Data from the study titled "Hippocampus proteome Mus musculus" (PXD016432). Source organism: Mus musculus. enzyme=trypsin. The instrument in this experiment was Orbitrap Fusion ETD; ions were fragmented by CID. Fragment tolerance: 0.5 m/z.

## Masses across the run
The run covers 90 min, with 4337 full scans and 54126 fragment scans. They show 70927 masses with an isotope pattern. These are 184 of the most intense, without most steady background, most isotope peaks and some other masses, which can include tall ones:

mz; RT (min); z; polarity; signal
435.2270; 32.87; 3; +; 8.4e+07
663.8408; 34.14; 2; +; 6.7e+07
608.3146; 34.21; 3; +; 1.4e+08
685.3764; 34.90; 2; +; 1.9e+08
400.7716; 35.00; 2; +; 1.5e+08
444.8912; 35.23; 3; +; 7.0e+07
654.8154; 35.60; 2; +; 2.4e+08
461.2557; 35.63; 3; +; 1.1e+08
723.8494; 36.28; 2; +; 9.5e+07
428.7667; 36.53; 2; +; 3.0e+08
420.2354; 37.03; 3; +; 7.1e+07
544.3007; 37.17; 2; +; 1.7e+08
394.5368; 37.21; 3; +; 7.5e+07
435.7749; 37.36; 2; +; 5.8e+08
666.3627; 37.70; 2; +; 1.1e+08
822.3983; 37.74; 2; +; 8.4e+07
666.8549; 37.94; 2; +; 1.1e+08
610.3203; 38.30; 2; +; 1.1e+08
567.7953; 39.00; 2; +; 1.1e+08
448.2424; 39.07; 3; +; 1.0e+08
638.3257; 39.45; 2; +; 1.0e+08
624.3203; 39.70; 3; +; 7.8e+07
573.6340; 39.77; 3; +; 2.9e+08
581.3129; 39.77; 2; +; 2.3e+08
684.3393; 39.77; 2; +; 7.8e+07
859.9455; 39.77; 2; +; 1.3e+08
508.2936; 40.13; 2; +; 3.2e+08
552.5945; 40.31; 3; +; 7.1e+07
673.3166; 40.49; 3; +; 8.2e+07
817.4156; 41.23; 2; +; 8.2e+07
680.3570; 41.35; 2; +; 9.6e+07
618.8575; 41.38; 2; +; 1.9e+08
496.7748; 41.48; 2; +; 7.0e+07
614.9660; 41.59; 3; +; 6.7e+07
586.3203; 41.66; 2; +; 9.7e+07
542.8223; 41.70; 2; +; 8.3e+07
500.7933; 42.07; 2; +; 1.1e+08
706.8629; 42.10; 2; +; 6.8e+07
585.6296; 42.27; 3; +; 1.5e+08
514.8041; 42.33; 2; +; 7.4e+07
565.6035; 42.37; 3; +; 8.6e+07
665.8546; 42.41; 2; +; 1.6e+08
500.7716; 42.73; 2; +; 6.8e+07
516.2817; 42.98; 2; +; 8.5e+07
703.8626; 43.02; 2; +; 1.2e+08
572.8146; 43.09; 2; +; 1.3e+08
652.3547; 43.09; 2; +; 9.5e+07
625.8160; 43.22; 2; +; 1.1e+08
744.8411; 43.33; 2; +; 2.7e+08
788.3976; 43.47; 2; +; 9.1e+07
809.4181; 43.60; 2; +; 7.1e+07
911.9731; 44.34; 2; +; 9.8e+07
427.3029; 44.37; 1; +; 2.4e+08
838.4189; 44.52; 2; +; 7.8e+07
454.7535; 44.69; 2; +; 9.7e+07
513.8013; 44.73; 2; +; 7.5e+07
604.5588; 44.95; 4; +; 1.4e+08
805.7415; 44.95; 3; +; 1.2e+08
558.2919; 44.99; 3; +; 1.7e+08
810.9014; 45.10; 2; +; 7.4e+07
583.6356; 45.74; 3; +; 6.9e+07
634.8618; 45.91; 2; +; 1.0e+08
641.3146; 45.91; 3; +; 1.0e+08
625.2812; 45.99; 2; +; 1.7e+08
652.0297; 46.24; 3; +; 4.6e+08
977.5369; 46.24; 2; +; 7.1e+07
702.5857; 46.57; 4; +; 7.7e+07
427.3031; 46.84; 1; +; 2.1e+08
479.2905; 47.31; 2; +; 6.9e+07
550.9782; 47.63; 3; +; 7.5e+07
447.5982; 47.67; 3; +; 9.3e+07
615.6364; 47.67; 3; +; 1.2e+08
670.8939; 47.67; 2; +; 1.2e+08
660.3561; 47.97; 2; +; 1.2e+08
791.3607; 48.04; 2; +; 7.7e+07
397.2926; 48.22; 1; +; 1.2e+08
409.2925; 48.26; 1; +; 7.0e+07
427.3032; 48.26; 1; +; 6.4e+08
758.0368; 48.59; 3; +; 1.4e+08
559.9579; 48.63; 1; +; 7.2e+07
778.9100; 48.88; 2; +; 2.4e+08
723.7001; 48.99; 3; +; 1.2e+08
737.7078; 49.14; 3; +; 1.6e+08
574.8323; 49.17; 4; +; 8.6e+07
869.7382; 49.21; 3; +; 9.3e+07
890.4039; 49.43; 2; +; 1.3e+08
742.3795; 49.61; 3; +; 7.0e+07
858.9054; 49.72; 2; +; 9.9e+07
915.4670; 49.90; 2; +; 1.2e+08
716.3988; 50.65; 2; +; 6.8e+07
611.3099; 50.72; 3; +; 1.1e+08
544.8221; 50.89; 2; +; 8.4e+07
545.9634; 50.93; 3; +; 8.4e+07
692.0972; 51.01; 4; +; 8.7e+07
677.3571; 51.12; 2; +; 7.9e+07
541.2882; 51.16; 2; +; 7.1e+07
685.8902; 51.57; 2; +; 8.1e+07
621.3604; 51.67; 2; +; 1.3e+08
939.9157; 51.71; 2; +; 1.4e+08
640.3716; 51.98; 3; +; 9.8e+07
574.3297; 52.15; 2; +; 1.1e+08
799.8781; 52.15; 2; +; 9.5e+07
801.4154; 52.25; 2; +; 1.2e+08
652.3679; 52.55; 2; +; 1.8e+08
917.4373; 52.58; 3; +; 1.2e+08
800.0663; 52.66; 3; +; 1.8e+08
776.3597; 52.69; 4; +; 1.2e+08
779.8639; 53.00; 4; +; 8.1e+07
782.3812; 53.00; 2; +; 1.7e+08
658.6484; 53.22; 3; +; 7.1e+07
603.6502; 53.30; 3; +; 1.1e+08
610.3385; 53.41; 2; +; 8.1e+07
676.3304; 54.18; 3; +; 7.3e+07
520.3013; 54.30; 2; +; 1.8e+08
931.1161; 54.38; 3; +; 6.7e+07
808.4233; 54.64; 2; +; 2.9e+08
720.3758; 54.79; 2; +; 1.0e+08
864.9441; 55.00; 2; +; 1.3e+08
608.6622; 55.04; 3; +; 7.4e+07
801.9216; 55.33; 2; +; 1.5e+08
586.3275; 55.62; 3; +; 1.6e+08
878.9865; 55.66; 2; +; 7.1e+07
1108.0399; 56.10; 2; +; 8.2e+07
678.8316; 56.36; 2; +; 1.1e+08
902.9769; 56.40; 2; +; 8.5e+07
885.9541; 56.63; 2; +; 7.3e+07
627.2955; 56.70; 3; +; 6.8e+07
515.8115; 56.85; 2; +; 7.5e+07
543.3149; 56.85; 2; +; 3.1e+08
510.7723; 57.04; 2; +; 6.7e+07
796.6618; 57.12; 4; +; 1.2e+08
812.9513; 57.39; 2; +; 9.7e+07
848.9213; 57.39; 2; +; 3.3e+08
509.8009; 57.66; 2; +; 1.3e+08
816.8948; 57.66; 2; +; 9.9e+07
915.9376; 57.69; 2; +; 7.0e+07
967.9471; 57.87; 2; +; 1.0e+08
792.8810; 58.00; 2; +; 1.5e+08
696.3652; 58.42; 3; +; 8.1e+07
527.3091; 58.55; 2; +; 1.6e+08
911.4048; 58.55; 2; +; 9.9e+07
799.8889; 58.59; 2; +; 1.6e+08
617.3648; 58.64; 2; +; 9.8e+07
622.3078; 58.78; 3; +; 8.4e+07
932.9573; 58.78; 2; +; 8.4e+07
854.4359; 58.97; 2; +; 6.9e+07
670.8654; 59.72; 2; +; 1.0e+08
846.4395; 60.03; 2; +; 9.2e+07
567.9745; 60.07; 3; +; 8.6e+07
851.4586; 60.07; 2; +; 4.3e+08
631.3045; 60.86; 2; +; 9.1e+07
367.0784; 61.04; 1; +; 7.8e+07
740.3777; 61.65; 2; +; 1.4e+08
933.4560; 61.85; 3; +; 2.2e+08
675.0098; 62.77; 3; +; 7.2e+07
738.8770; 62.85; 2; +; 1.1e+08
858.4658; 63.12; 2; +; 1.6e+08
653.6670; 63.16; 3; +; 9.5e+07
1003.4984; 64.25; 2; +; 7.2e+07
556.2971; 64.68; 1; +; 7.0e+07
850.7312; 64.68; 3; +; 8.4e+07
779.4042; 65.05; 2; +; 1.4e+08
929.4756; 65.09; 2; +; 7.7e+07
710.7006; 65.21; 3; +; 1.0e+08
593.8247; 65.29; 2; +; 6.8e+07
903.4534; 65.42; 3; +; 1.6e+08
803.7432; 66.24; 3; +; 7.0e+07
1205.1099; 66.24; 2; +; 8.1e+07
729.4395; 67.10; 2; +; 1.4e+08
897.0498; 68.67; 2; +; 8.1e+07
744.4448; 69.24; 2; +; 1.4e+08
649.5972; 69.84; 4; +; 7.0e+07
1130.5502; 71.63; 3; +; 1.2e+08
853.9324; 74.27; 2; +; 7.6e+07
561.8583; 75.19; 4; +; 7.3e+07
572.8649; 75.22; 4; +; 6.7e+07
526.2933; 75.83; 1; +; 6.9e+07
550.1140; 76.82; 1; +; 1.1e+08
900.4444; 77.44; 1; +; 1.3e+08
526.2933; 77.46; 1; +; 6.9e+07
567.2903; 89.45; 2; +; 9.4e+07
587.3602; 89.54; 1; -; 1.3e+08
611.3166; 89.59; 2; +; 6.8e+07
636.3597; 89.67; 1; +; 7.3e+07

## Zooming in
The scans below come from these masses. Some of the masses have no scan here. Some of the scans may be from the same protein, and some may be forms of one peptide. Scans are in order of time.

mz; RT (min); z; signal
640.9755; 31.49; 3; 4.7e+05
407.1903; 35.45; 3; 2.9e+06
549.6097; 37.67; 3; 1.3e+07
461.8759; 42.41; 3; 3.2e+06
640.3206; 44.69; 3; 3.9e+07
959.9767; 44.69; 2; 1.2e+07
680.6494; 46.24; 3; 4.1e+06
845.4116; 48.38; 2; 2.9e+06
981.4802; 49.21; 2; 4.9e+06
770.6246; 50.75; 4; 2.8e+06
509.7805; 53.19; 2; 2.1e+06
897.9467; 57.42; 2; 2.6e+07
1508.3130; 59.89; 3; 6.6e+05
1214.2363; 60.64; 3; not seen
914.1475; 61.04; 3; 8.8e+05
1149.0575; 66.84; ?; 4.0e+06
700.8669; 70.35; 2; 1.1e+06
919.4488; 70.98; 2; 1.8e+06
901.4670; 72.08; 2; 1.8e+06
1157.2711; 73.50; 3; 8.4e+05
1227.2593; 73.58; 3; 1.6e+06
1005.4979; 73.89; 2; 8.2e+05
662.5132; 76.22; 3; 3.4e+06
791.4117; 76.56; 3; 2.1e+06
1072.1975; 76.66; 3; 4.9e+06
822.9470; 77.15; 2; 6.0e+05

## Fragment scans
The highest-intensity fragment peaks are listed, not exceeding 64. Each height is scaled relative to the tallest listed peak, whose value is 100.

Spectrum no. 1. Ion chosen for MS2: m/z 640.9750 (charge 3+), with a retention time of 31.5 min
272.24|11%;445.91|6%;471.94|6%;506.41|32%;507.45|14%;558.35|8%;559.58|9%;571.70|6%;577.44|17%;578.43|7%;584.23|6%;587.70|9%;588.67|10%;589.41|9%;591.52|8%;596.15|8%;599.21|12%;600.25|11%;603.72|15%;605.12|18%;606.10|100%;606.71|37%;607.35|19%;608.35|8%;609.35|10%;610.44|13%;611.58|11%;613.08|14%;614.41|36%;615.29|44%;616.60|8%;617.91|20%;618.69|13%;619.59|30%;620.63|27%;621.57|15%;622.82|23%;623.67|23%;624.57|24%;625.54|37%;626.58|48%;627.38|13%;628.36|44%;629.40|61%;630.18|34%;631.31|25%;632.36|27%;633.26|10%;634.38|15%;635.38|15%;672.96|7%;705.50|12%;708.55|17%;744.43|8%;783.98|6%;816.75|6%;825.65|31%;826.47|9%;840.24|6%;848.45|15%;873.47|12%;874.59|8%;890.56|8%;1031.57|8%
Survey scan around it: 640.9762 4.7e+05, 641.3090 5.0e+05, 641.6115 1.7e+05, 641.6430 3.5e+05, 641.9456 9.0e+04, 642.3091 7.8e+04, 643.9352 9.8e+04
Sequence: (+43.01)-TRQEWESAGQQAPHPR 0.55; alternatively something unlisted 0.45
Protein: Drebrin-like protein (Dbnl, Q62418), if the peptide is right
Ions assigned: y2 = 272.24 | y4 = 506.41 | y5 = 577.44 | y6 = 705.50 | y8 = 890.56 | y8++ = 445.91 | y11++ = 589.41 | b4 = 558.35 | b5 = 744.43 | b6 = 873.47 | b11++ = 672.96 | b12++ = 708.55 | b14++ = 825.65 | y4 M+1 = 507.45 | y5 M+1 = 578.43 | b6 M+1 = 874.59

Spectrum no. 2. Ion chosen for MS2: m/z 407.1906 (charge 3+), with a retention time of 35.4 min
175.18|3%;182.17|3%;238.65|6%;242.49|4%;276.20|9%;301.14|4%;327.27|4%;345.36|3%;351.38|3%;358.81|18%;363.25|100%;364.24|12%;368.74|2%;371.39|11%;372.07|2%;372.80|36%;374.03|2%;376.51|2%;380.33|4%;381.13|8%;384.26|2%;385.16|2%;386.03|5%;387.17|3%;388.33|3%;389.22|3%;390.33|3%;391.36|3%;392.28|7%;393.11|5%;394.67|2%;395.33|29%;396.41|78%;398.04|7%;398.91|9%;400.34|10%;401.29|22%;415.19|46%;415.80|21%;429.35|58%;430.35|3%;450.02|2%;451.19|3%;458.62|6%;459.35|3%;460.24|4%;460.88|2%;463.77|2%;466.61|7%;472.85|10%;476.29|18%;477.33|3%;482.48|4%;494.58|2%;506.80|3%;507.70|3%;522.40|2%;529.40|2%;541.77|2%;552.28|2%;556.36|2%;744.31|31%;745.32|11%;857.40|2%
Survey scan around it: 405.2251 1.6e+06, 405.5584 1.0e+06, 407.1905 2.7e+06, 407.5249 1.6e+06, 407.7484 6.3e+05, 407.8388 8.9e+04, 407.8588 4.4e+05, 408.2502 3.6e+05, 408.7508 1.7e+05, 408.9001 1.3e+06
Sequence: SQFLDHEDTK 0.25; alternatively something unlisted 0.75
Protein: Ankyrin repeat domain-containing protein 11 (Ankrd11, E9Q4F7), if the peptide is right
Ions assigned: y6 = 744.31 | y6++ = 372.80 | b4 = 476.29 | b4-NH3 = 459.35 | y3 or b3 = 363.25 | y7++ or b7++ = 429.35 | parent-H2O+++ = 401.29 | b4 M+1 = 477.33 | y6 M+1 = 745.32

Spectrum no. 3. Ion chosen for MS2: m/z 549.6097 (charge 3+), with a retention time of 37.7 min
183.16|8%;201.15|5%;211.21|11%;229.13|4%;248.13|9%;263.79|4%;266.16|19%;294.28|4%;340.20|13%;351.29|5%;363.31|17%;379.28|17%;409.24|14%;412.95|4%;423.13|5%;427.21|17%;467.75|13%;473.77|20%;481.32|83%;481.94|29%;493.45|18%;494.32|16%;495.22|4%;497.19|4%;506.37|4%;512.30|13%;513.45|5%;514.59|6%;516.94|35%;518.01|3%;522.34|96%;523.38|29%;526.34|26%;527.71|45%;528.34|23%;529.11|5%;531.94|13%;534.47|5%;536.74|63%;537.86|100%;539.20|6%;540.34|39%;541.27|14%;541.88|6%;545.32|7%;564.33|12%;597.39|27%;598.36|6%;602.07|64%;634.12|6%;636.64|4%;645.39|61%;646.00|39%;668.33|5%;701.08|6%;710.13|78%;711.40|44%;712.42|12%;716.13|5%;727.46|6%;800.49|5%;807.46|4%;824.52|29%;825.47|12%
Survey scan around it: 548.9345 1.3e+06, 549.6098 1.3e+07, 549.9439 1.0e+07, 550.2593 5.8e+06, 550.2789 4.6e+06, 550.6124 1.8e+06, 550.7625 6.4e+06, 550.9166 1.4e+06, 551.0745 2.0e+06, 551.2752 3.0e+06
Sequence: EVESIGAHLNAYSTR 0.99
Protein: Cytochrome b-c1 complex subunit 1, mitochondrial (Uqcrc1, Q9CZ13)
Ions assigned: y3 = 363.31 | y4 = 526.34 | y4++ = 263.79 | y5 = 597.39 | y6 = 711.40 | y7 = 824.52 | y8++ = 481.32 | y9++ = 516.94 | y10++ = 545.32 | y11++ = 602.07 | y12++ = 645.39 | y13++ = 710.13 | y13+++ = 473.77 | b2 = 229.13 | y7-NH3 = 807.46 | b2-H2O = 211.21 | b3-H2O = 340.20 | b4-H2O = 427.21 | b5-H2O = 540.34 | a2 = 201.15 | b5-H2O M+1 = 541.27 | y5 M+1 = 598.36 | y6 M+1 = 712.42 | y7 M+1 = 825.47

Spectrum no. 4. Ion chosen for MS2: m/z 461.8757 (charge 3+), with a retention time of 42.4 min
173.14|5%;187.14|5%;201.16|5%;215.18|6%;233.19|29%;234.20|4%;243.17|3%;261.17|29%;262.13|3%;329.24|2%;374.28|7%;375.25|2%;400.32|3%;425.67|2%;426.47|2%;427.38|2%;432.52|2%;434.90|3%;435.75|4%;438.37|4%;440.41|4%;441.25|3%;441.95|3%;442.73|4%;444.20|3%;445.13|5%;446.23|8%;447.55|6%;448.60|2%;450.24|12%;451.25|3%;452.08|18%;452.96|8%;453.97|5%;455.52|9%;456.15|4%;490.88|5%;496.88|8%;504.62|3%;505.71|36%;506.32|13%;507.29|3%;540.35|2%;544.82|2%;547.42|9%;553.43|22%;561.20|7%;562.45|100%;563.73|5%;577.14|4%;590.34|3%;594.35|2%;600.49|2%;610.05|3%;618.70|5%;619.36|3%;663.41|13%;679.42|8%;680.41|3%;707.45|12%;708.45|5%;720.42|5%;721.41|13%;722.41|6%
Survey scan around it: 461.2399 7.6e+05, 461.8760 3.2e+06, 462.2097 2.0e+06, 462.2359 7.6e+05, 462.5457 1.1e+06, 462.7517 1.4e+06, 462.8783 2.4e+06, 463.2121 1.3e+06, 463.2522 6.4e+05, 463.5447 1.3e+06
Sequence: (+42.01)-MDDSEKDFNLK 0.65; alternatively something unlisted 0.35
Protein: Ceramide-1-phosphate transfer protein (Cptp, Q8BS40), if the peptide is right
Ions assigned: y3 = 374.28 | b8++ = 505.71 | b9++ = 562.45 | a2 or y4++ = 261.17 | y3 M+1 = 375.25

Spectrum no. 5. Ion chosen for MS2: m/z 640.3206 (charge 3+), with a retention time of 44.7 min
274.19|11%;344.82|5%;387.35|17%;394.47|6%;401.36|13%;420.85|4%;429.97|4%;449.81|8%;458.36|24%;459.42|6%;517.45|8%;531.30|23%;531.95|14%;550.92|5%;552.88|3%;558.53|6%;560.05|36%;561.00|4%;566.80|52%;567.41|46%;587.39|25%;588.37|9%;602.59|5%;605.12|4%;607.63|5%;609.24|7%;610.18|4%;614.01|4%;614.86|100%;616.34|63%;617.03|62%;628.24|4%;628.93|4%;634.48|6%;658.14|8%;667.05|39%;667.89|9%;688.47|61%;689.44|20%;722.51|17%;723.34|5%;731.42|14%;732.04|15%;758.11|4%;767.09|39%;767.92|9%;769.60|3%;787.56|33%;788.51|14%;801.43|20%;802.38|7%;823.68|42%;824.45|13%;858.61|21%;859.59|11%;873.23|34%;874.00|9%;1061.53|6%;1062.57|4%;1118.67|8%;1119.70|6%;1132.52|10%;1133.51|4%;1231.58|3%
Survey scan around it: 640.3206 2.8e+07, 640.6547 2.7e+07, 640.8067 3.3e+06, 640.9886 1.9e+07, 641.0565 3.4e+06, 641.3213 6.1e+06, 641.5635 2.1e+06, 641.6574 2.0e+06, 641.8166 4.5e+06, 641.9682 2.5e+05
Sequence: RPSANC(+57.02)DPYAVTEAIVR 0.99
Protein: Glutamine synthetase (Glul, P15105)
Ions assigned: y2 = 274.19 | y3 = 387.35 | y4 = 458.36 | y5 = 587.39 | y6 = 688.47 | y6++ = 344.82 | y7 = 787.56 | y8 = 858.61 | y8++ = 429.97 | y10 = 1118.67 | y10++ = 560.05 | b7 = 801.43 | b7++ = 401.36 | b8++ = 449.81 | b9 = 1061.53 | b9++ = 531.30 | b10 = 1132.52 | b10++ = 566.80 | b11 = 1231.58 | b11++ = 616.34 | b12++ = 667.05 | b13++ = 731.42 | b14++ = 767.09 | b15++ = 823.68 | b16++ = 873.23 | y7-H2O = 769.60 | y8-H2O++ = 420.85 | y10-H2O++ = 550.92 | b13-H2O++ = 722.51 | parent-H2O+++ = 634.48 | y4 M+1 = 459.42 | y5 M+1 = 588.37 | y6 M+1 = 689.44 | y7 M+1 = 788.51 | b7 M+1 = 802.38 | y8 M+1 = 859.59 | b9 M+1 = 1062.57 | y10 M+1 = 1119.70 | b10 M+1 = 1133.51

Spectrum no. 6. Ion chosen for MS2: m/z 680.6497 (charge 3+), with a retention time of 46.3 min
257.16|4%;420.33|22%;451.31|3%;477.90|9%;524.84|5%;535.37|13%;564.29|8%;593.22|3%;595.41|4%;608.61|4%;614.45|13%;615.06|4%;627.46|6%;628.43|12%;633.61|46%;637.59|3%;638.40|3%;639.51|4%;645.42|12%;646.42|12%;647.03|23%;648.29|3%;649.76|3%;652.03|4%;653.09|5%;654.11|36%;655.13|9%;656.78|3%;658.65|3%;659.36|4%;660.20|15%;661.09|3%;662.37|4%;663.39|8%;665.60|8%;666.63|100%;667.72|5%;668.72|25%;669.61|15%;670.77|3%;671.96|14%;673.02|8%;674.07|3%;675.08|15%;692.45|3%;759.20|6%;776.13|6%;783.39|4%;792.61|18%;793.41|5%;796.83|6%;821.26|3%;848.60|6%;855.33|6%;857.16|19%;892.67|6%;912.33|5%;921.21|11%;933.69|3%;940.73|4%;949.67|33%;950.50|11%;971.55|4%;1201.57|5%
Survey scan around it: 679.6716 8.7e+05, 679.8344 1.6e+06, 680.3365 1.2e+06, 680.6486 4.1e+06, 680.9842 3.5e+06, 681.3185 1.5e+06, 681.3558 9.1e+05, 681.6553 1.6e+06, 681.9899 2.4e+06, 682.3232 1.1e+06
Sequence: (+43.01)-VGGAEGTKLDDDFKEMER 0.85; alternatively something unlisted 0.15
Protein: Endophilin-A1 (Sh3gl2, Q62420)
Ions assigned: y4 = 564.29 | y5 = 692.45 | y13++ = 792.61 | y14++ = 857.16 | y15++ = 892.67 | y16++ = 921.21 | y16+++ = 614.45 | y17++ = 949.67 | y17+++ = 633.61 | b3 = 257.16 | b10 = 971.55 | b12 = 1201.57 | b17++ = 933.69 | b13-NH3++ = 666.63 | y7++ or b10-NH3++ = 477.90

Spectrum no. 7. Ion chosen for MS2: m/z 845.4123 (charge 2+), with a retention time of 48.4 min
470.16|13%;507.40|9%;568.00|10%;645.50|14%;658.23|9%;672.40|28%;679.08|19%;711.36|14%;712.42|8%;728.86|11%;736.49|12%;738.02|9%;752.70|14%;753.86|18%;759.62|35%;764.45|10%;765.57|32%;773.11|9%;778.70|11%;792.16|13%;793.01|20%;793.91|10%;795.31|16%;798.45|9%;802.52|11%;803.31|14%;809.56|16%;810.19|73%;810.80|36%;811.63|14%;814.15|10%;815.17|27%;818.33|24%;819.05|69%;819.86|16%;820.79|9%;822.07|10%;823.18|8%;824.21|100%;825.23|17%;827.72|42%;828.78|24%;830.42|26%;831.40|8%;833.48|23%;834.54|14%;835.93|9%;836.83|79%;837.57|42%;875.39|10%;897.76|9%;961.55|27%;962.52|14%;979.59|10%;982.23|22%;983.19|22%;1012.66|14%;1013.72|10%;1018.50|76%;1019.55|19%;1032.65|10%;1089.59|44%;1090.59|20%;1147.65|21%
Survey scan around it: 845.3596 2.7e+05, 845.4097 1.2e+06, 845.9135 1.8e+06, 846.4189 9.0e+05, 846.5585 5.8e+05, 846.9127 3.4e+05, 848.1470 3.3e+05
Relative to scan 3, the neutral mass is about 43.00 Da heavier. The peaks in common include scan 3's y6, y7 and y12++.
Sequence: (+43.01)-EVESIGAHLNAYSTR 0.80; alternatively something unlisted 0.20
Protein: Cytochrome b-c1 complex subunit 1, mitochondrial (Uqcrc1, Q9CZ13), if the peptide is right
Ions assigned: y6 = 711.36 | y7 = 824.21 | y8 = 961.55 | y9 = 1032.65 | y10 = 1089.59 | y12++ = 645.50 | y14++ = 759.62 | b6 = 658.23 | b9 = 979.59 | b4-H2O = 470.16 | b11-NH3 = 1147.65 | parent-H2O++ = 836.83 | y6 M+1 = 712.42 | y7 M+1 = 825.23 | y8 M+1 = 962.52 | y10 M+1 = 1090.59

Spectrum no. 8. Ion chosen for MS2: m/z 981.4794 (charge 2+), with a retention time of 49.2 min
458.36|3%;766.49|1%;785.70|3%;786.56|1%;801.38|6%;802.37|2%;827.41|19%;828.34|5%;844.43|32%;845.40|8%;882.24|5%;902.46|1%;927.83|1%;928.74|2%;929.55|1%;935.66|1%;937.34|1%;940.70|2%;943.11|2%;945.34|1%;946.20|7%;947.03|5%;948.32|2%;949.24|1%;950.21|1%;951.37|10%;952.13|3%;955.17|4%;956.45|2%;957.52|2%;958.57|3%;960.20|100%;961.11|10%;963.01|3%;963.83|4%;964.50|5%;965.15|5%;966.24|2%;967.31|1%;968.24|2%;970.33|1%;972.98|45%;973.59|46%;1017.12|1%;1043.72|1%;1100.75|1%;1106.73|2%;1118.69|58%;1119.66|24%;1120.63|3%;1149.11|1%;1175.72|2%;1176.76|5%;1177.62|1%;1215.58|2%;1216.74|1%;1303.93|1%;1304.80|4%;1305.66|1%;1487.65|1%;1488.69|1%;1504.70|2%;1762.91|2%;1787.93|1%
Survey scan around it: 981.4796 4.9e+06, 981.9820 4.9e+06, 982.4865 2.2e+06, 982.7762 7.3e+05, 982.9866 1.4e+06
Sequence: (+43.01)-RPSANC(+57.02)DPYAVTEAIVR 0.35; alternatively something unlisted 0.65
Protein: Glutamine synthetase (Glul, P15105), if the peptide is right
Ions assigned: y4 = 458.36 | y10 = 1118.69 | y16++ = 882.24 | b7 = 844.43 | b7-NH3 = 827.41 | b7-NH3 M+1 = 828.34 | b7 M+1 = 845.40 | y10 M+1 = 1119.66

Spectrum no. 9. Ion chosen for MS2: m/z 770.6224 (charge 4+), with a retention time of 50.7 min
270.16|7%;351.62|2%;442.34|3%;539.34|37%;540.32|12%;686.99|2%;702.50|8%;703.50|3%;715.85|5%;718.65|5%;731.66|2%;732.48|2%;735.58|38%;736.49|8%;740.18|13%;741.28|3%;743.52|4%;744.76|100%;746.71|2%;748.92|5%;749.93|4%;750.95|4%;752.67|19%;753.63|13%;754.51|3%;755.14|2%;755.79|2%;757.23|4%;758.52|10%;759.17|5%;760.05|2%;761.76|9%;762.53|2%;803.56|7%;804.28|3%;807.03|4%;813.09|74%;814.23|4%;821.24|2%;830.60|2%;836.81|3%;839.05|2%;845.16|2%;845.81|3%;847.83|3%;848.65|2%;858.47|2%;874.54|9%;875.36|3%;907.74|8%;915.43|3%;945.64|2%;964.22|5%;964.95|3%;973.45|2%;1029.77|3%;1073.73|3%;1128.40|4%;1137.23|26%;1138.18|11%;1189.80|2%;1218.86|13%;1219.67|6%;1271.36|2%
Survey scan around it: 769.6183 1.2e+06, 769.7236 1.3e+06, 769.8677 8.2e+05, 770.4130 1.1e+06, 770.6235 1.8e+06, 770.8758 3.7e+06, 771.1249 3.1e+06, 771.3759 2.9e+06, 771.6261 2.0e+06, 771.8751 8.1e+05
Sequence: SGDAAIVEMVPGKPM(+57.02)C(+57.02)VESFSQYPPLGR 0.25; alternatively SGDAAIVEMVPGKPMC(+57.02)VE(+57.02)SFSQYPPLGR 0.10; alternatively something unlisted 0.65
Positional isomers that this scan does not fully resolve.
Protein: Elongation factor 1-alpha 2 (Eef1a2, P62631), if the peptide is right
Ions assigned (best match): y4 = 442.34 | y5 = 539.34 | y6 = 702.50 | y7 = 830.60 | b8 = 743.52 | b9 = 874.54 | b10 = 973.45 | b22++ = 1189.80 | b23++ = 1271.36 | y5 M+1 = 540.32 | y6 M+1 = 703.50 | b9 M+1 = 875.36

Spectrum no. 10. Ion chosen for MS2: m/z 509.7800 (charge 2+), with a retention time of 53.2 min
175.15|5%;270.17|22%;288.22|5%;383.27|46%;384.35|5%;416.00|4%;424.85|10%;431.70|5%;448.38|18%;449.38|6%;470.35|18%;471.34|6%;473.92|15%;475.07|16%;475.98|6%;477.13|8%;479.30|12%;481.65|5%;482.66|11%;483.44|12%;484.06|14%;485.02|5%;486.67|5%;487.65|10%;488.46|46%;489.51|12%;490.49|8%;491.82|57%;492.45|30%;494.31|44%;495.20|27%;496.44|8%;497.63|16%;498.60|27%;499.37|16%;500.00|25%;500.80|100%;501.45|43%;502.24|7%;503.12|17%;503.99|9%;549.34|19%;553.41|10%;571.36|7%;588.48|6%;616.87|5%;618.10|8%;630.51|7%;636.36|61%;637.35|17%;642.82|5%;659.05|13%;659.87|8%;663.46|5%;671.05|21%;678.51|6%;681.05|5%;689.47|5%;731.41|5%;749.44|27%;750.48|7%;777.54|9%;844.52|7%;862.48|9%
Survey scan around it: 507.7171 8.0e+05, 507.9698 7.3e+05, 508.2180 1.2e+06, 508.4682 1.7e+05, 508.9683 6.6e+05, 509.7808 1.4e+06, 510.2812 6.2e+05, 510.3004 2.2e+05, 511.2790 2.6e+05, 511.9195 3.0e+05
Sequence: (+43.01)-LLLSTDSAR 0.90
Protein: Amino acid transporter heavy chain SLC3A2 (Slc3a2, P10852)
Ions assigned: y1 = 175.15 | y4 = 448.38 | y5 = 549.34 | y6 = 636.36 | y7 = 749.44 | y8 = 862.48 | b2 = 270.17 | b3 = 383.27 | b4 = 470.35 | b5 = 571.36 | y7-H2O = 731.41 | b5-H2O = 553.41 | parent-H2O++ = 500.80 | b3 M+1 = 384.35 | y4 M+1 = 449.38 | b4 M+1 = 471.34 | y6 M+1 = 637.35 | y7 M+1 = 750.48

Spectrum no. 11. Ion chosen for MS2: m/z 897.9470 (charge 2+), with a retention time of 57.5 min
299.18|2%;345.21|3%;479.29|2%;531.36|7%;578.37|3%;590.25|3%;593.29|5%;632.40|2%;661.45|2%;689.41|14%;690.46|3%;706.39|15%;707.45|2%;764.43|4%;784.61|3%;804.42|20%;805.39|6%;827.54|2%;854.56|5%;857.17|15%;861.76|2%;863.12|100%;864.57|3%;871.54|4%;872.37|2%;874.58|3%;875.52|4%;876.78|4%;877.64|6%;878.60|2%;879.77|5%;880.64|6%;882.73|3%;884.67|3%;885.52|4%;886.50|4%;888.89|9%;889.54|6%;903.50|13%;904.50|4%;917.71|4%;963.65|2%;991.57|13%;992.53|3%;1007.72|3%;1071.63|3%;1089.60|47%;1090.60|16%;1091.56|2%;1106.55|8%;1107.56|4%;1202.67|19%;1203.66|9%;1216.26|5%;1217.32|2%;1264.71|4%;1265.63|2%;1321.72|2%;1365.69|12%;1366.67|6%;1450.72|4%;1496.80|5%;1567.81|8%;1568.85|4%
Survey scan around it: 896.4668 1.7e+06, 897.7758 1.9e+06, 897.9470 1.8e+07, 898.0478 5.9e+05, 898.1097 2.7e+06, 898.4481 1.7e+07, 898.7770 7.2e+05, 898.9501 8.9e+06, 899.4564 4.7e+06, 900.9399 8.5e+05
Sequence: VQAMYIWVDGTGEGLR 0.99
Protein: Glutamine synthetase (Glul, P15105)
Ions assigned: y3 = 345.21 | y5 = 531.36 | y6 = 632.40 | y8 = 804.42 | y9 = 903.50 | y10 = 1089.60 | y11 = 1202.67 | y12 = 1365.69 | y13 = 1496.80 | y14 = 1567.81 | y14++ = 784.61 | b3 = 299.18 | b5 = 593.29 | b6 = 706.39 | b8 = 991.57 | b9 = 1106.55 | b11 = 1264.71 | b12 = 1321.72 | b13 = 1450.72 | y9-H2O = 885.52 | y9-NH3 = 886.50 | y10-H2O = 1071.63 | b7-H2O = 874.58 | b7-NH3 = 875.52 | a7 = 864.57 | a8 = 963.65 | y7 or b6-NH3 = 689.41 | parent-H2O++ = 888.89 | b6 M+1 = 707.45 | y8 M+1 = 805.39 | y9 M+1 = 904.50 | b8 M+1 = 992.53 | y10 M+1 = 1090.60 | b9 M+1 = 1107.56 | y11 M+1 = 1203.66 | b11 M+1 = 1265.63 | y12 M+1 = 1366.67 | y14 M+1 = 1568.85

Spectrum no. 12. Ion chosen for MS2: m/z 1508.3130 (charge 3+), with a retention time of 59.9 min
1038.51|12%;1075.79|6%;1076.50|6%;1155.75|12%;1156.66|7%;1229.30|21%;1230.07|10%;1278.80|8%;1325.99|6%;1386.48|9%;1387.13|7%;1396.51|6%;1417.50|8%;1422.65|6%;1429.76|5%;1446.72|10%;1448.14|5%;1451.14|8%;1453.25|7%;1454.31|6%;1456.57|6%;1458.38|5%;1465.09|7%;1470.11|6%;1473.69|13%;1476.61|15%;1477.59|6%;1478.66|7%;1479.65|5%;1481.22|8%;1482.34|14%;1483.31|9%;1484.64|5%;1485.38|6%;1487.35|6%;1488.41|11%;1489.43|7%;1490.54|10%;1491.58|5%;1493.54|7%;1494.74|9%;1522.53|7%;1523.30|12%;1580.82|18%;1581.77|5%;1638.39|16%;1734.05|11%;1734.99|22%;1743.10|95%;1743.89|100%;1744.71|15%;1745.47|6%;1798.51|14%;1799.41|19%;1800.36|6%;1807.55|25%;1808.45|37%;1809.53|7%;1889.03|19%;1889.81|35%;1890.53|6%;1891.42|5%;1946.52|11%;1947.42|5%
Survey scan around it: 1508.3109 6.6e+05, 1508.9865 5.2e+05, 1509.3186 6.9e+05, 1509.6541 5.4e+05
Sequence: FVAISDLYEPIDDGSESQVFC(+57.02)SC(+57.02)SYDATTHFETTC(+57.02)N(+0.98)DIK 0.65; alternatively FVAISDLYEPIDDGSESQ(+0.98)VFC(+57.02)SC(+57.02)SYDATTHFETTC(+57.02)NDIK 0.15; alternatively something unlisted 0.20
Positional isomers that this scan does not fully resolve.
Protein: Rab GDP dissociation inhibitor alpha (Gdi1, P50396), if the peptide is right
Ions assigned (best match): y20++ = 1229.30 | y23++ = 1386.48 | y24++ = 1451.14 | y25++ = 1494.74 | y26++ = 1523.30 | y27++ = 1580.82 | y28++ = 1638.39 | y30++ = 1743.10 | y31++ = 1807.55 | b9 = 1038.51 | b13 = 1478.66 | b13 M+1 = 1479.65

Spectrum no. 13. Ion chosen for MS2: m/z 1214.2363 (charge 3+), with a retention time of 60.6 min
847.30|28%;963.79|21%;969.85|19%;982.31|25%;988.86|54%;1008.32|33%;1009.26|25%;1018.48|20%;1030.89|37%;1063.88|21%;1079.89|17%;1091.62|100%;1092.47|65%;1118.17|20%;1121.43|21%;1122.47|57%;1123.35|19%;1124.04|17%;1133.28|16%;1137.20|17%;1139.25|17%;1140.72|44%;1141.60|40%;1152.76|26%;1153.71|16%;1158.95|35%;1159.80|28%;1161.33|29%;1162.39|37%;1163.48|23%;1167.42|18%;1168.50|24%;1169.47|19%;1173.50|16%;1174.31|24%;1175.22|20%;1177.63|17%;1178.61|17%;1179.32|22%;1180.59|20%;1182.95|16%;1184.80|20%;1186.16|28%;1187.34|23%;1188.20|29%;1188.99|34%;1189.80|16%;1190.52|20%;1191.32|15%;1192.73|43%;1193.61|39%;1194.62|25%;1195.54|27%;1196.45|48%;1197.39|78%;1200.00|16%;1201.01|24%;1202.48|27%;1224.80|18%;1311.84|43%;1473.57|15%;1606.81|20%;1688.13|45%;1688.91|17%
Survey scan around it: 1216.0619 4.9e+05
Sequence: HQYYNQEWTLWDRFEVQGLQPNGEEMTLK isolated at M+1 0.25; alternatively HQYYNQEWTLWDRFEVQGLQ(+0.98)PNGEEMTLK 0.10; alternatively HQYYNQEWTLWDRFEVQGLQPN(+0.98)GEEMTLK 0.05; alternatively something unlisted 0.60
Protein: Ubiquitin-like modifier-activating enzyme 1 (Uba1, Q02053), if the peptide is right
Ions assigned (best match): y9 = 1018.48 | y17++ = 988.86 | y19++ = 1139.25 | y20++ = 1195.54 | y27++ = 1688.13 | y28+++ = 1168.50 | b17++ = 1162.39 | b20++ = 1311.84

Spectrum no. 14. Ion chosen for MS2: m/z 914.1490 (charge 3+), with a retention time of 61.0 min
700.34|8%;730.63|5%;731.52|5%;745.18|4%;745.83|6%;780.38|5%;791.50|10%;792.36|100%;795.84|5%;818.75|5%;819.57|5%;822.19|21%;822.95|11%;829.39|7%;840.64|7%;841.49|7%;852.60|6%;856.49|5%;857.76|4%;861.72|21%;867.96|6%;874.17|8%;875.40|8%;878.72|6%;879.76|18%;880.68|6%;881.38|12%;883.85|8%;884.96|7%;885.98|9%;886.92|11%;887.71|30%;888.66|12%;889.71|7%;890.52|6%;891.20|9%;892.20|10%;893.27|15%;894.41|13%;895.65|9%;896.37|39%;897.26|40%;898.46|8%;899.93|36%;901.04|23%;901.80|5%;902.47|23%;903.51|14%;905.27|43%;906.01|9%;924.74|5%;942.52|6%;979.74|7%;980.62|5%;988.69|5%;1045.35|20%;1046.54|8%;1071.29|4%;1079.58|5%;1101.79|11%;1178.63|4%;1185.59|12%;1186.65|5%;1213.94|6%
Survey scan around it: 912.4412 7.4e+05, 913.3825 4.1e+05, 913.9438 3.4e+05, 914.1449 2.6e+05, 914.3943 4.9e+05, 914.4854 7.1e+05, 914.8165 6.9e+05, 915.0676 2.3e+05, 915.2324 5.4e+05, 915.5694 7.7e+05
Sequence: unassigned

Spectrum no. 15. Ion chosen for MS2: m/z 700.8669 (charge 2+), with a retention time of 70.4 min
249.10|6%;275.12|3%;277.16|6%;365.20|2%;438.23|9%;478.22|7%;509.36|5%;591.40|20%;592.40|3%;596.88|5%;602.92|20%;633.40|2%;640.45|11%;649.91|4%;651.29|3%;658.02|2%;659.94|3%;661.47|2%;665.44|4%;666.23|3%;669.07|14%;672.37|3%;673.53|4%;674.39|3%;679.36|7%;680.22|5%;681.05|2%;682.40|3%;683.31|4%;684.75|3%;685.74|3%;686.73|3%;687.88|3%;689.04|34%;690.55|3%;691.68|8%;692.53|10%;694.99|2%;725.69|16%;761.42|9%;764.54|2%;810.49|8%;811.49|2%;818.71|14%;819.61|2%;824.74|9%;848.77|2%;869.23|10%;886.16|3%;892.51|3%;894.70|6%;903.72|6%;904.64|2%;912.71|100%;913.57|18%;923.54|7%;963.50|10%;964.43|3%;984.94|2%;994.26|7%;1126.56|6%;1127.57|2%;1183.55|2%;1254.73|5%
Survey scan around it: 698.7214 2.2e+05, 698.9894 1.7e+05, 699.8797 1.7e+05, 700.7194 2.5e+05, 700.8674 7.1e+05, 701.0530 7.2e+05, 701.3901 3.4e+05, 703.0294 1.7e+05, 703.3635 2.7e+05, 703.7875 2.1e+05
Sequence: (+43.01)-YSALIIGMAYGAK 0.90
Protein: ATP synthase F(0) complex subunit e, mitochondrial (Atp5me, Q06185)
Ions assigned: y3 = 275.12 | y4 = 438.23 | y5 = 509.36 | y6 = 640.45 | y8 = 810.49 | y9 = 923.54 | b3 = 365.20 | b4 = 478.22 | b5 = 591.40 | b7 = 761.42 | b8 = 892.51 | b9 = 963.50 | b10 = 1126.56 | b11 = 1183.55 | b12 = 1254.73 | y7-H2O = 679.36 | parent-H2O++ = 691.68 | b5 M+1 = 592.40 | y8 M+1 = 811.49 | b9 M+1 = 964.43 | b10 M+1 = 1127.57

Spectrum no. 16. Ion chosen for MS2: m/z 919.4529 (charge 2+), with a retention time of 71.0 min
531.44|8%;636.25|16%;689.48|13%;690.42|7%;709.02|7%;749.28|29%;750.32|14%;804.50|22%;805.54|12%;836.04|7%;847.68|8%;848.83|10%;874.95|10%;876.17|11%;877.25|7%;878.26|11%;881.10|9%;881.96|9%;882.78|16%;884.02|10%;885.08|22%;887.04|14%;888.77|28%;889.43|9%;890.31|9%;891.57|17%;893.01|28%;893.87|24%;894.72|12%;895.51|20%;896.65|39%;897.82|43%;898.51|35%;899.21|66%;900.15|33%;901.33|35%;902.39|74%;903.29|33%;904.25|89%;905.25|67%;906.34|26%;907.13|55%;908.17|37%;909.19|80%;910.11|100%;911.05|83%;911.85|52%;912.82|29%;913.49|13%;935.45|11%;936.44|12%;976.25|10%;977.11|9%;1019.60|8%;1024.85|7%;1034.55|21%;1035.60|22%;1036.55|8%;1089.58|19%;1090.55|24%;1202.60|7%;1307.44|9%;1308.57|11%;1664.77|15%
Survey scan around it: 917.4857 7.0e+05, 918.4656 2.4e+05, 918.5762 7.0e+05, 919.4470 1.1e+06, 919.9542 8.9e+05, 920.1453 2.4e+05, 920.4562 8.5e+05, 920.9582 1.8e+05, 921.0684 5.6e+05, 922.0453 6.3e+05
Sequence: (+43.01)-VQAMYIWVDGTGEGLR 0.40; alternatively something unlisted 0.60
Protein: Glutamine synthetase (Glul, P15105), if the peptide is right
Ions assigned: y5 = 531.44 | y7 = 689.48 | y8 = 804.50 | y10 = 1089.58 | y11 = 1202.60 | b5 = 636.25 | b6 = 749.28 | b7 = 935.45 | b8 = 1034.55 | b11 = 1307.44 | parent-H2O++ = 910.11 | y7 M+1 = 690.42 | b6 M+1 = 750.32 | y8 M+1 = 805.54

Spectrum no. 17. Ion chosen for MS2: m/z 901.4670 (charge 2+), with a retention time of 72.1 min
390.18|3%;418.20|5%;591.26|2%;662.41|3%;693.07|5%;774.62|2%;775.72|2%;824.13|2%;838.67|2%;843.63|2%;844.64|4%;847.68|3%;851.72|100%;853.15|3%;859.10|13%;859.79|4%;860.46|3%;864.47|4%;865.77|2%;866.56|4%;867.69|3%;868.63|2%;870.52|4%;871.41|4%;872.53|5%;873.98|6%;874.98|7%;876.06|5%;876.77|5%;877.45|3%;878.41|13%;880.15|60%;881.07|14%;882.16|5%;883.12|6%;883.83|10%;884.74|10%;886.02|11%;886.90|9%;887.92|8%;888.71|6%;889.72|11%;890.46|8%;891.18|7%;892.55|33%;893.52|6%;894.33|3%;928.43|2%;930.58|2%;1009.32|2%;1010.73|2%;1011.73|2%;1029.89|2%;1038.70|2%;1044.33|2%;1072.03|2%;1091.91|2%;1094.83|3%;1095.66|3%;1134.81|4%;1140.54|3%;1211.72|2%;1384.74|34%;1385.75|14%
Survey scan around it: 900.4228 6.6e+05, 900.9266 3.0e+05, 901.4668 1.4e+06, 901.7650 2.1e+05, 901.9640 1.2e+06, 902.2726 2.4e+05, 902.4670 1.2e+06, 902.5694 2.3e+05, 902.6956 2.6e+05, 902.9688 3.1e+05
Sequence: (+43.01)-GPGYPQAEALLAEAMLK 0.90
Protein: Endophilin-A1 (Sh3gl2, Q62420)
Ions assigned: y5 = 591.26 | y6 = 662.41 | y13 = 1384.74 | y16++ = 851.72 | b4 = 418.20 | b11 = 1140.54 | b12 = 1211.72 | y8-H2O = 870.52 | a4 = 390.18 | parent-H2O++ = 892.55 | y13 M+1 = 1385.75

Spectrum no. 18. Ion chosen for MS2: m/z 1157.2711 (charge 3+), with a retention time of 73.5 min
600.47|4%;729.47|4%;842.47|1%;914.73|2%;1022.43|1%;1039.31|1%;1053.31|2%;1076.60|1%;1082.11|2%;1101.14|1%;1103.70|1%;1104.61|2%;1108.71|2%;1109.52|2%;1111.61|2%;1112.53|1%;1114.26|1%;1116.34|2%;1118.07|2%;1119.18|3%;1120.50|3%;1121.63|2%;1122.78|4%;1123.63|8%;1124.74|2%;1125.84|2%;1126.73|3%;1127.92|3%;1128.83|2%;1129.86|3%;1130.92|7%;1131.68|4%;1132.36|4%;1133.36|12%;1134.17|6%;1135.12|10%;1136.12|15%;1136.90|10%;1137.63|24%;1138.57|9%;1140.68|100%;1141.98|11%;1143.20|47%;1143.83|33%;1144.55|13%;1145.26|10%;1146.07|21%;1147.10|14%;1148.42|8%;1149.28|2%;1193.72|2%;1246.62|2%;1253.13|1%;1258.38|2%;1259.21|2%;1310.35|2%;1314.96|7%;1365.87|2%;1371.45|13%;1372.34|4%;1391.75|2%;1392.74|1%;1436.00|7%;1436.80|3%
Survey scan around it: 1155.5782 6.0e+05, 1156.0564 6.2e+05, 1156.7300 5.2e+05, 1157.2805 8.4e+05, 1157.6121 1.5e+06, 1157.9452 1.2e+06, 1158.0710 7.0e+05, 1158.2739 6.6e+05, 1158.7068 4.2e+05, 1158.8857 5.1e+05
Sequence: (+43.01)-YIAIASTTVETAEPEKEVEPALELLEPIDQK 0.25; alternatively something unlisted 0.75
Protein: Rab GDP dissociation inhibitor alpha (Gdi1, P50396), if the peptide is right
Ions assigned: y5 = 600.47 | y6 = 729.47 | b23++ = 1258.38 | b24++ = 1314.96 | b25++ = 1371.45 | b26++ = 1436.00

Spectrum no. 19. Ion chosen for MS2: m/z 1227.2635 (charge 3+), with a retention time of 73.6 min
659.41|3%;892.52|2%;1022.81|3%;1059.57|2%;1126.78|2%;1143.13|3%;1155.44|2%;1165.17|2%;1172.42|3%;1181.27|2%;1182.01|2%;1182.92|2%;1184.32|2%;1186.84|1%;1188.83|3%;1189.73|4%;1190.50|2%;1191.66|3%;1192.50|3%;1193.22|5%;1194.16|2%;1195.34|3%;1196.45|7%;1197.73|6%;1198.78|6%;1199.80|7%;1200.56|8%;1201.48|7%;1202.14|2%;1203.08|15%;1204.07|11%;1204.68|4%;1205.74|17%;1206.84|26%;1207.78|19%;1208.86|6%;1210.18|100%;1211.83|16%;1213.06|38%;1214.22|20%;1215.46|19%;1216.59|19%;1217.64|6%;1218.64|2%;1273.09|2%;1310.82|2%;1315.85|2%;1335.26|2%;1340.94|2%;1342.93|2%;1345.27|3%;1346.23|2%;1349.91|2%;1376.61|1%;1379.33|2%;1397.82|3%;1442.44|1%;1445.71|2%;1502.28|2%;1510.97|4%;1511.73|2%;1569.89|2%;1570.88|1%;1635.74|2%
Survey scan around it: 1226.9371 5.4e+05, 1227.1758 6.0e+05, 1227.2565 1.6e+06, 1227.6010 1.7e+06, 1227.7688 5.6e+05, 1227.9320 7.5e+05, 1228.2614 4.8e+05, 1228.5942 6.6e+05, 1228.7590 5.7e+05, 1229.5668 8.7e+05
Sequence: (+43.01)-AENADDDLNSNLLHAPYLTGDPQLDTAIGQWLR 0.25; alternatively something unlisted 0.75
Protein: Glucose 1,6-bisphosphate synthase (Pgm2l1, Q8CAA7), if the peptide is right
Ions assigned: y12 = 1397.82 | y14 = 1569.89 | y18++ = 1022.81 | y20++ = 1126.78 | y14 M+1 = 1570.88

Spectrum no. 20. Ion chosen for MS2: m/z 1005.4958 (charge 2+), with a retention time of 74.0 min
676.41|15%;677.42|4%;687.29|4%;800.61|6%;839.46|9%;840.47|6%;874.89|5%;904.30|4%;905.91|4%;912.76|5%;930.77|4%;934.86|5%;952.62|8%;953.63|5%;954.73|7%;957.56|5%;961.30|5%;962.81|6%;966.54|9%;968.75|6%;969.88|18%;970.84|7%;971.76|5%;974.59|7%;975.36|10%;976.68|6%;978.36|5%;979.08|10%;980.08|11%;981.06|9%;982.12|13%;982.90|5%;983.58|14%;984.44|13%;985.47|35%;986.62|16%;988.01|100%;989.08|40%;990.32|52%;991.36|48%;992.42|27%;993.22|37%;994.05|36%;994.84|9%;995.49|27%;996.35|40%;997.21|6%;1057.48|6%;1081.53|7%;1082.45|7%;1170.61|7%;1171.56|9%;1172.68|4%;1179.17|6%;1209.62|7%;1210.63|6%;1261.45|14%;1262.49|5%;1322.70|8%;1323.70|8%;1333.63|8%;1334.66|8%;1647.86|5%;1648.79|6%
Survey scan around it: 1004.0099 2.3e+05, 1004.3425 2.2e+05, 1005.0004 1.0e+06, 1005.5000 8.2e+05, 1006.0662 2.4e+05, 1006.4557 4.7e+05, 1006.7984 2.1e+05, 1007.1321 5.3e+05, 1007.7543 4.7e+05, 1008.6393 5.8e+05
Sequence: NMAEQIIQ(+0.98)EIYSQVQSK 0.35; alternatively NMAEQIIQEIYSQ(+0.98)VQSK 0.10; alternatively NMAEQIIQEIYSQVQ(+0.98)SK 0.05; alternatively something unlisted 0.50
Positional isomers that this scan does not fully resolve.
Protein: Transketolase (Tkt, P40142), if the peptide is right
Ions assigned (best match): y6 = 676.41 | y7 = 839.46 | y8 = 952.62 | y9 = 1081.53 | y11 = 1323.70 | b6 = 687.29 | b7 = 800.61 | b10 = 1171.56 | b11 = 1334.66 | b14 = 1648.79 | parent-H2O++ = 996.35 | y6 M+1 = 677.42 | y8 M+1 = 953.63 | b10 M+1 = 1172.68

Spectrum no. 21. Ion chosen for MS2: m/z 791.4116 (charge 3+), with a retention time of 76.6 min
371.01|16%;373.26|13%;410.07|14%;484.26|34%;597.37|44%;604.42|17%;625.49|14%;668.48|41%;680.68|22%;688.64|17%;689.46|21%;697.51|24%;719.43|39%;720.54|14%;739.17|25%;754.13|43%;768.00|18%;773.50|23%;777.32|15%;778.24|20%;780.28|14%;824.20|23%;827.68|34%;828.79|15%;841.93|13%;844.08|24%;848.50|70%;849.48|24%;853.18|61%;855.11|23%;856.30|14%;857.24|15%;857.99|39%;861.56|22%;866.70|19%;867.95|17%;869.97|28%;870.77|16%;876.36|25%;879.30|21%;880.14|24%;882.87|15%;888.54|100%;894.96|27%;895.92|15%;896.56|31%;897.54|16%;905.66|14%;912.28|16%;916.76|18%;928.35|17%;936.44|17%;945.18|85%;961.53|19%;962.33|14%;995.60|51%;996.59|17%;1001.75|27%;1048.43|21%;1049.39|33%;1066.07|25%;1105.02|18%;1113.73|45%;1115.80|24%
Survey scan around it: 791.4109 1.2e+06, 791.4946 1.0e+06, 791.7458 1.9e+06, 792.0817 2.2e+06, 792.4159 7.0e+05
Sequence: (+43.01)-VVELLADIVQNSSLEDSQIEK 0.85; alternatively something unlisted 0.15
Protein: Cytochrome b-c1 complex subunit 1, mitochondrial (Uqcrc1, Q9CZ13)
Ions assigned: y5 = 604.42 | y6 = 719.43 | y7 = 848.50 | y8 = 961.53 | y11++ = 625.49 | y12++ = 689.46 | y13++ = 739.17 | y15++ = 853.18 | y16++ = 888.54 | y17++ = 945.18 | y18++ = 1001.75 | y19++ = 1066.07 | y20++ = 1115.80 | b4 = 484.26 | b5 = 597.37 | b6 = 668.48 | b8 = 896.56 | b9 = 995.60 | b15++ = 827.68 | b19++ = 1049.39 | b20++ = 1113.73 | b14-H2O++ = 754.13 | y6 M+1 = 720.54 | y7 M+1 = 849.48 | b8 M+1 = 897.54 | y8 M+1 = 962.33 | b9 M+1 = 996.59

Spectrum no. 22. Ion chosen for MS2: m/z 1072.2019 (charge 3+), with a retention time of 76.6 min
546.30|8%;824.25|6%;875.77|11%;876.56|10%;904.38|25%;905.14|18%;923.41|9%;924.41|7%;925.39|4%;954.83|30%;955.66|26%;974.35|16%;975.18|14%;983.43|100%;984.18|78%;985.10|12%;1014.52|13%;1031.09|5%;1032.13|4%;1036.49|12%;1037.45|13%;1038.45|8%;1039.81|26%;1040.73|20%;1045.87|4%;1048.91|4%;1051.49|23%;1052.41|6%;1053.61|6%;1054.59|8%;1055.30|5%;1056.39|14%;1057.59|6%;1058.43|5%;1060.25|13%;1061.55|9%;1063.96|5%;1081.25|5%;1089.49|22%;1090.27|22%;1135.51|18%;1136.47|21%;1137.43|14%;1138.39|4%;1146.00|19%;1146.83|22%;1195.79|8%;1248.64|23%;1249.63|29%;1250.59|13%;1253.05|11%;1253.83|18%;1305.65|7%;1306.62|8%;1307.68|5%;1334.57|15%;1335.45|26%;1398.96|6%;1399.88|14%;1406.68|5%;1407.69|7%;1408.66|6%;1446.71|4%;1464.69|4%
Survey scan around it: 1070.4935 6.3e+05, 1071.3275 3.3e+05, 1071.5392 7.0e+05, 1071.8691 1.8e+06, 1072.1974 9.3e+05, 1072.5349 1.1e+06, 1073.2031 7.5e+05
Sequence: (+43.01)-MDEEYDVIVLGTGLTEC(+57.02)ILSGIMSVNGKK 0.35; alternatively something unlisted 0.65
Protein: Rab GDP dissociation inhibitor alpha (Gdi1, P50396), if the peptide is right
Ions assigned: y13 = 1406.68 | y16++ = 875.77 | y17++ = 904.38 | y18++ = 954.83 | y19++ = 983.43 | y20++ = 1039.81 | y22++ = 1146.00 | y24++ = 1253.05 | y25++ = 1334.57 | y26++ = 1398.96 | y28+++ = 1014.52

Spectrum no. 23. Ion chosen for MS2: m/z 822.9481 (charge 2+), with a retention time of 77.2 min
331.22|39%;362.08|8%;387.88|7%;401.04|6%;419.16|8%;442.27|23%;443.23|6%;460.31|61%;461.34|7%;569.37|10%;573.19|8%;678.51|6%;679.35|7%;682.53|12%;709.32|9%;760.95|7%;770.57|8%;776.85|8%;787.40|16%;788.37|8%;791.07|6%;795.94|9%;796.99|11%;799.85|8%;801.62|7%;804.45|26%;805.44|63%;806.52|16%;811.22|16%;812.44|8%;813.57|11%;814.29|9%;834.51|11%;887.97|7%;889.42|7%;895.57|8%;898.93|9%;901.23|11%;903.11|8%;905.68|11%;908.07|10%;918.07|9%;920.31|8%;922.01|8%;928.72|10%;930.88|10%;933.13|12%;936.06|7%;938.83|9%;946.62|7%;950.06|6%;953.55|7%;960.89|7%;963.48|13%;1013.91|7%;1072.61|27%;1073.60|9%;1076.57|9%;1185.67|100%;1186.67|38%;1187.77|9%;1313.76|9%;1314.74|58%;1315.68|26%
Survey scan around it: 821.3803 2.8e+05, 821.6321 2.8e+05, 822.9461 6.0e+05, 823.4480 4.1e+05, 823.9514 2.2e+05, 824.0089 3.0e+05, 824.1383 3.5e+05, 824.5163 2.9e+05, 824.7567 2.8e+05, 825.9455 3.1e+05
Sequence: (+43.01)-LIDALIENFLEPSK 0.40; alternatively something unlisted 0.60
Protein: Glucose 1,6-bisphosphate synthase (Pgm2l1, Q8CAA7), if the peptide is right
Ions assigned: y3 = 331.22 | y4 = 460.31 | y7 = 834.51 | y8 = 963.48 | y9 = 1076.57 | b5 = 569.37 | b6 = 682.53 | b9 = 1072.61 | b10 = 1185.67 | b11 = 1314.74 | y4-H2O = 442.27 | y8-NH3 = 946.62 | y12-H2O++ = 679.35 | parent-H2O++ = 814.29 | y4 M+1 = 461.34 | b9 M+1 = 1073.60 | b10 M+1 = 1186.67 | b11 M+1 = 1315.68

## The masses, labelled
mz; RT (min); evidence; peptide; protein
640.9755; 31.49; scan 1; (+43.01)-TRQEWESAGQQAPHPR (uncertain); Dbnl, if the peptide is right
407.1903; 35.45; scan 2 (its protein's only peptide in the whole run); SQFLDHEDTK (only a guess); Ankrd11, if the peptide is right (rests on one peptide)
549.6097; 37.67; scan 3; EVESIGAHLNAYSTR; Uqcrc1
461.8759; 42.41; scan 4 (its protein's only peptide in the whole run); (+42.01)-MDDSEKDFNLK (uncertain); Cptp, if the peptide is right (rests on one peptide)
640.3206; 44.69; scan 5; RPSANC(+57.02)DPYAVTEAIVR; Glul
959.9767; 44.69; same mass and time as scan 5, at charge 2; RPSANC(+57.02)DPYAVTEAIVR; Glul
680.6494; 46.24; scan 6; (+43.01)-VGGAEGTKLDDDFKEMER; Sh3gl2
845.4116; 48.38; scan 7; (+43.01)-EVESIGAHLNAYSTR (uncertain); Uqcrc1, if the peptide is right
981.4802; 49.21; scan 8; (+43.01)-RPSANC(+57.02)DPYAVTEAIVR (only a guess); Glul, if the peptide is right
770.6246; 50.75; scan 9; SGDAAIVEMVPGKPM(+57.02)C(+57.02)VESFSQYPPLGR (only a guess); Eef1a2, if the peptide is right
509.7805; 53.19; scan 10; (+43.01)-LLLSTDSAR; Slc3a2
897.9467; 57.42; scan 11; VQAMYIWVDGTGEGLR; Glul
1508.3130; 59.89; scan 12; FVAISDLYEPIDDGSESQVFC(+57.02)SC(+57.02)SYDATTHFETTC(+57.02)N(+0.98)DIK (uncertain); Gdi1, if the peptide is right
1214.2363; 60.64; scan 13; HQYYNQEWTLWDRFEVQGLQPNGEEMTLK isolated at M+1 (only a guess); Uba1, if the peptide is right
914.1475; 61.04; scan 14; unlabelled; -
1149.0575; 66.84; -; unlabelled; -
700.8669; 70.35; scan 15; (+43.01)-YSALIIGMAYGAK; Atp5me
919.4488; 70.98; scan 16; (+43.01)-VQAMYIWVDGTGEGLR (only a guess); Glul, if the peptide is right
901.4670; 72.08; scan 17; (+43.01)-GPGYPQAEALLAEAMLK; Sh3gl2
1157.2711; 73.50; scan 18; (+43.01)-YIAIASTTVETAEPEKEVEPALELLEPIDQK (only a guess); Gdi1, if the peptide is right
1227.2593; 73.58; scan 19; (+43.01)-AENADDDLNSNLLHAPYLTGDPQLDTAIGQWLR (only a guess); Pgm2l1, if the peptide is right
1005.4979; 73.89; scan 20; NMAEQIIQ(+0.98)EIYSQVQSK (only a guess); Tkt, if the peptide is right
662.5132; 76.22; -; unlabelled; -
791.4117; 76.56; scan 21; (+43.01)-VVELLADIVQNSSLEDSQIEK; Uqcrc1
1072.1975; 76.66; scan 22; (+43.01)-MDEEYDVIVLGTGLTEC(+57.02)ILSGIMSVNGKK (only a guess); Gdi1, if the peptide is right
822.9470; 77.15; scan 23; (+43.01)-LIDALIENFLEPSK (only a guess); Pgm2l1, if the peptide is right

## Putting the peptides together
- Scans 3 and 21: 2 peptides of Cytochrome b-c1 complex subunit 1, mitochondrial (Uqcrc1, Q9CZ13). These scans cover residues 112-126 and 143-163 of its 480 residues. Scan 7 may belong here too.
- Scans 5 and 11: 2 peptides of Glutamine synthetase (Glul, P15105). These scans cover residues 26-41 and 341-357 of its 373 residues. Scans 8 and 16 may belong here too.
- Scans 6 and 17: 2 peptides of Endophilin-A1 (Sh3gl2, Q62420). These scans cover residues 21-38 and 83-99 of its 352 residues.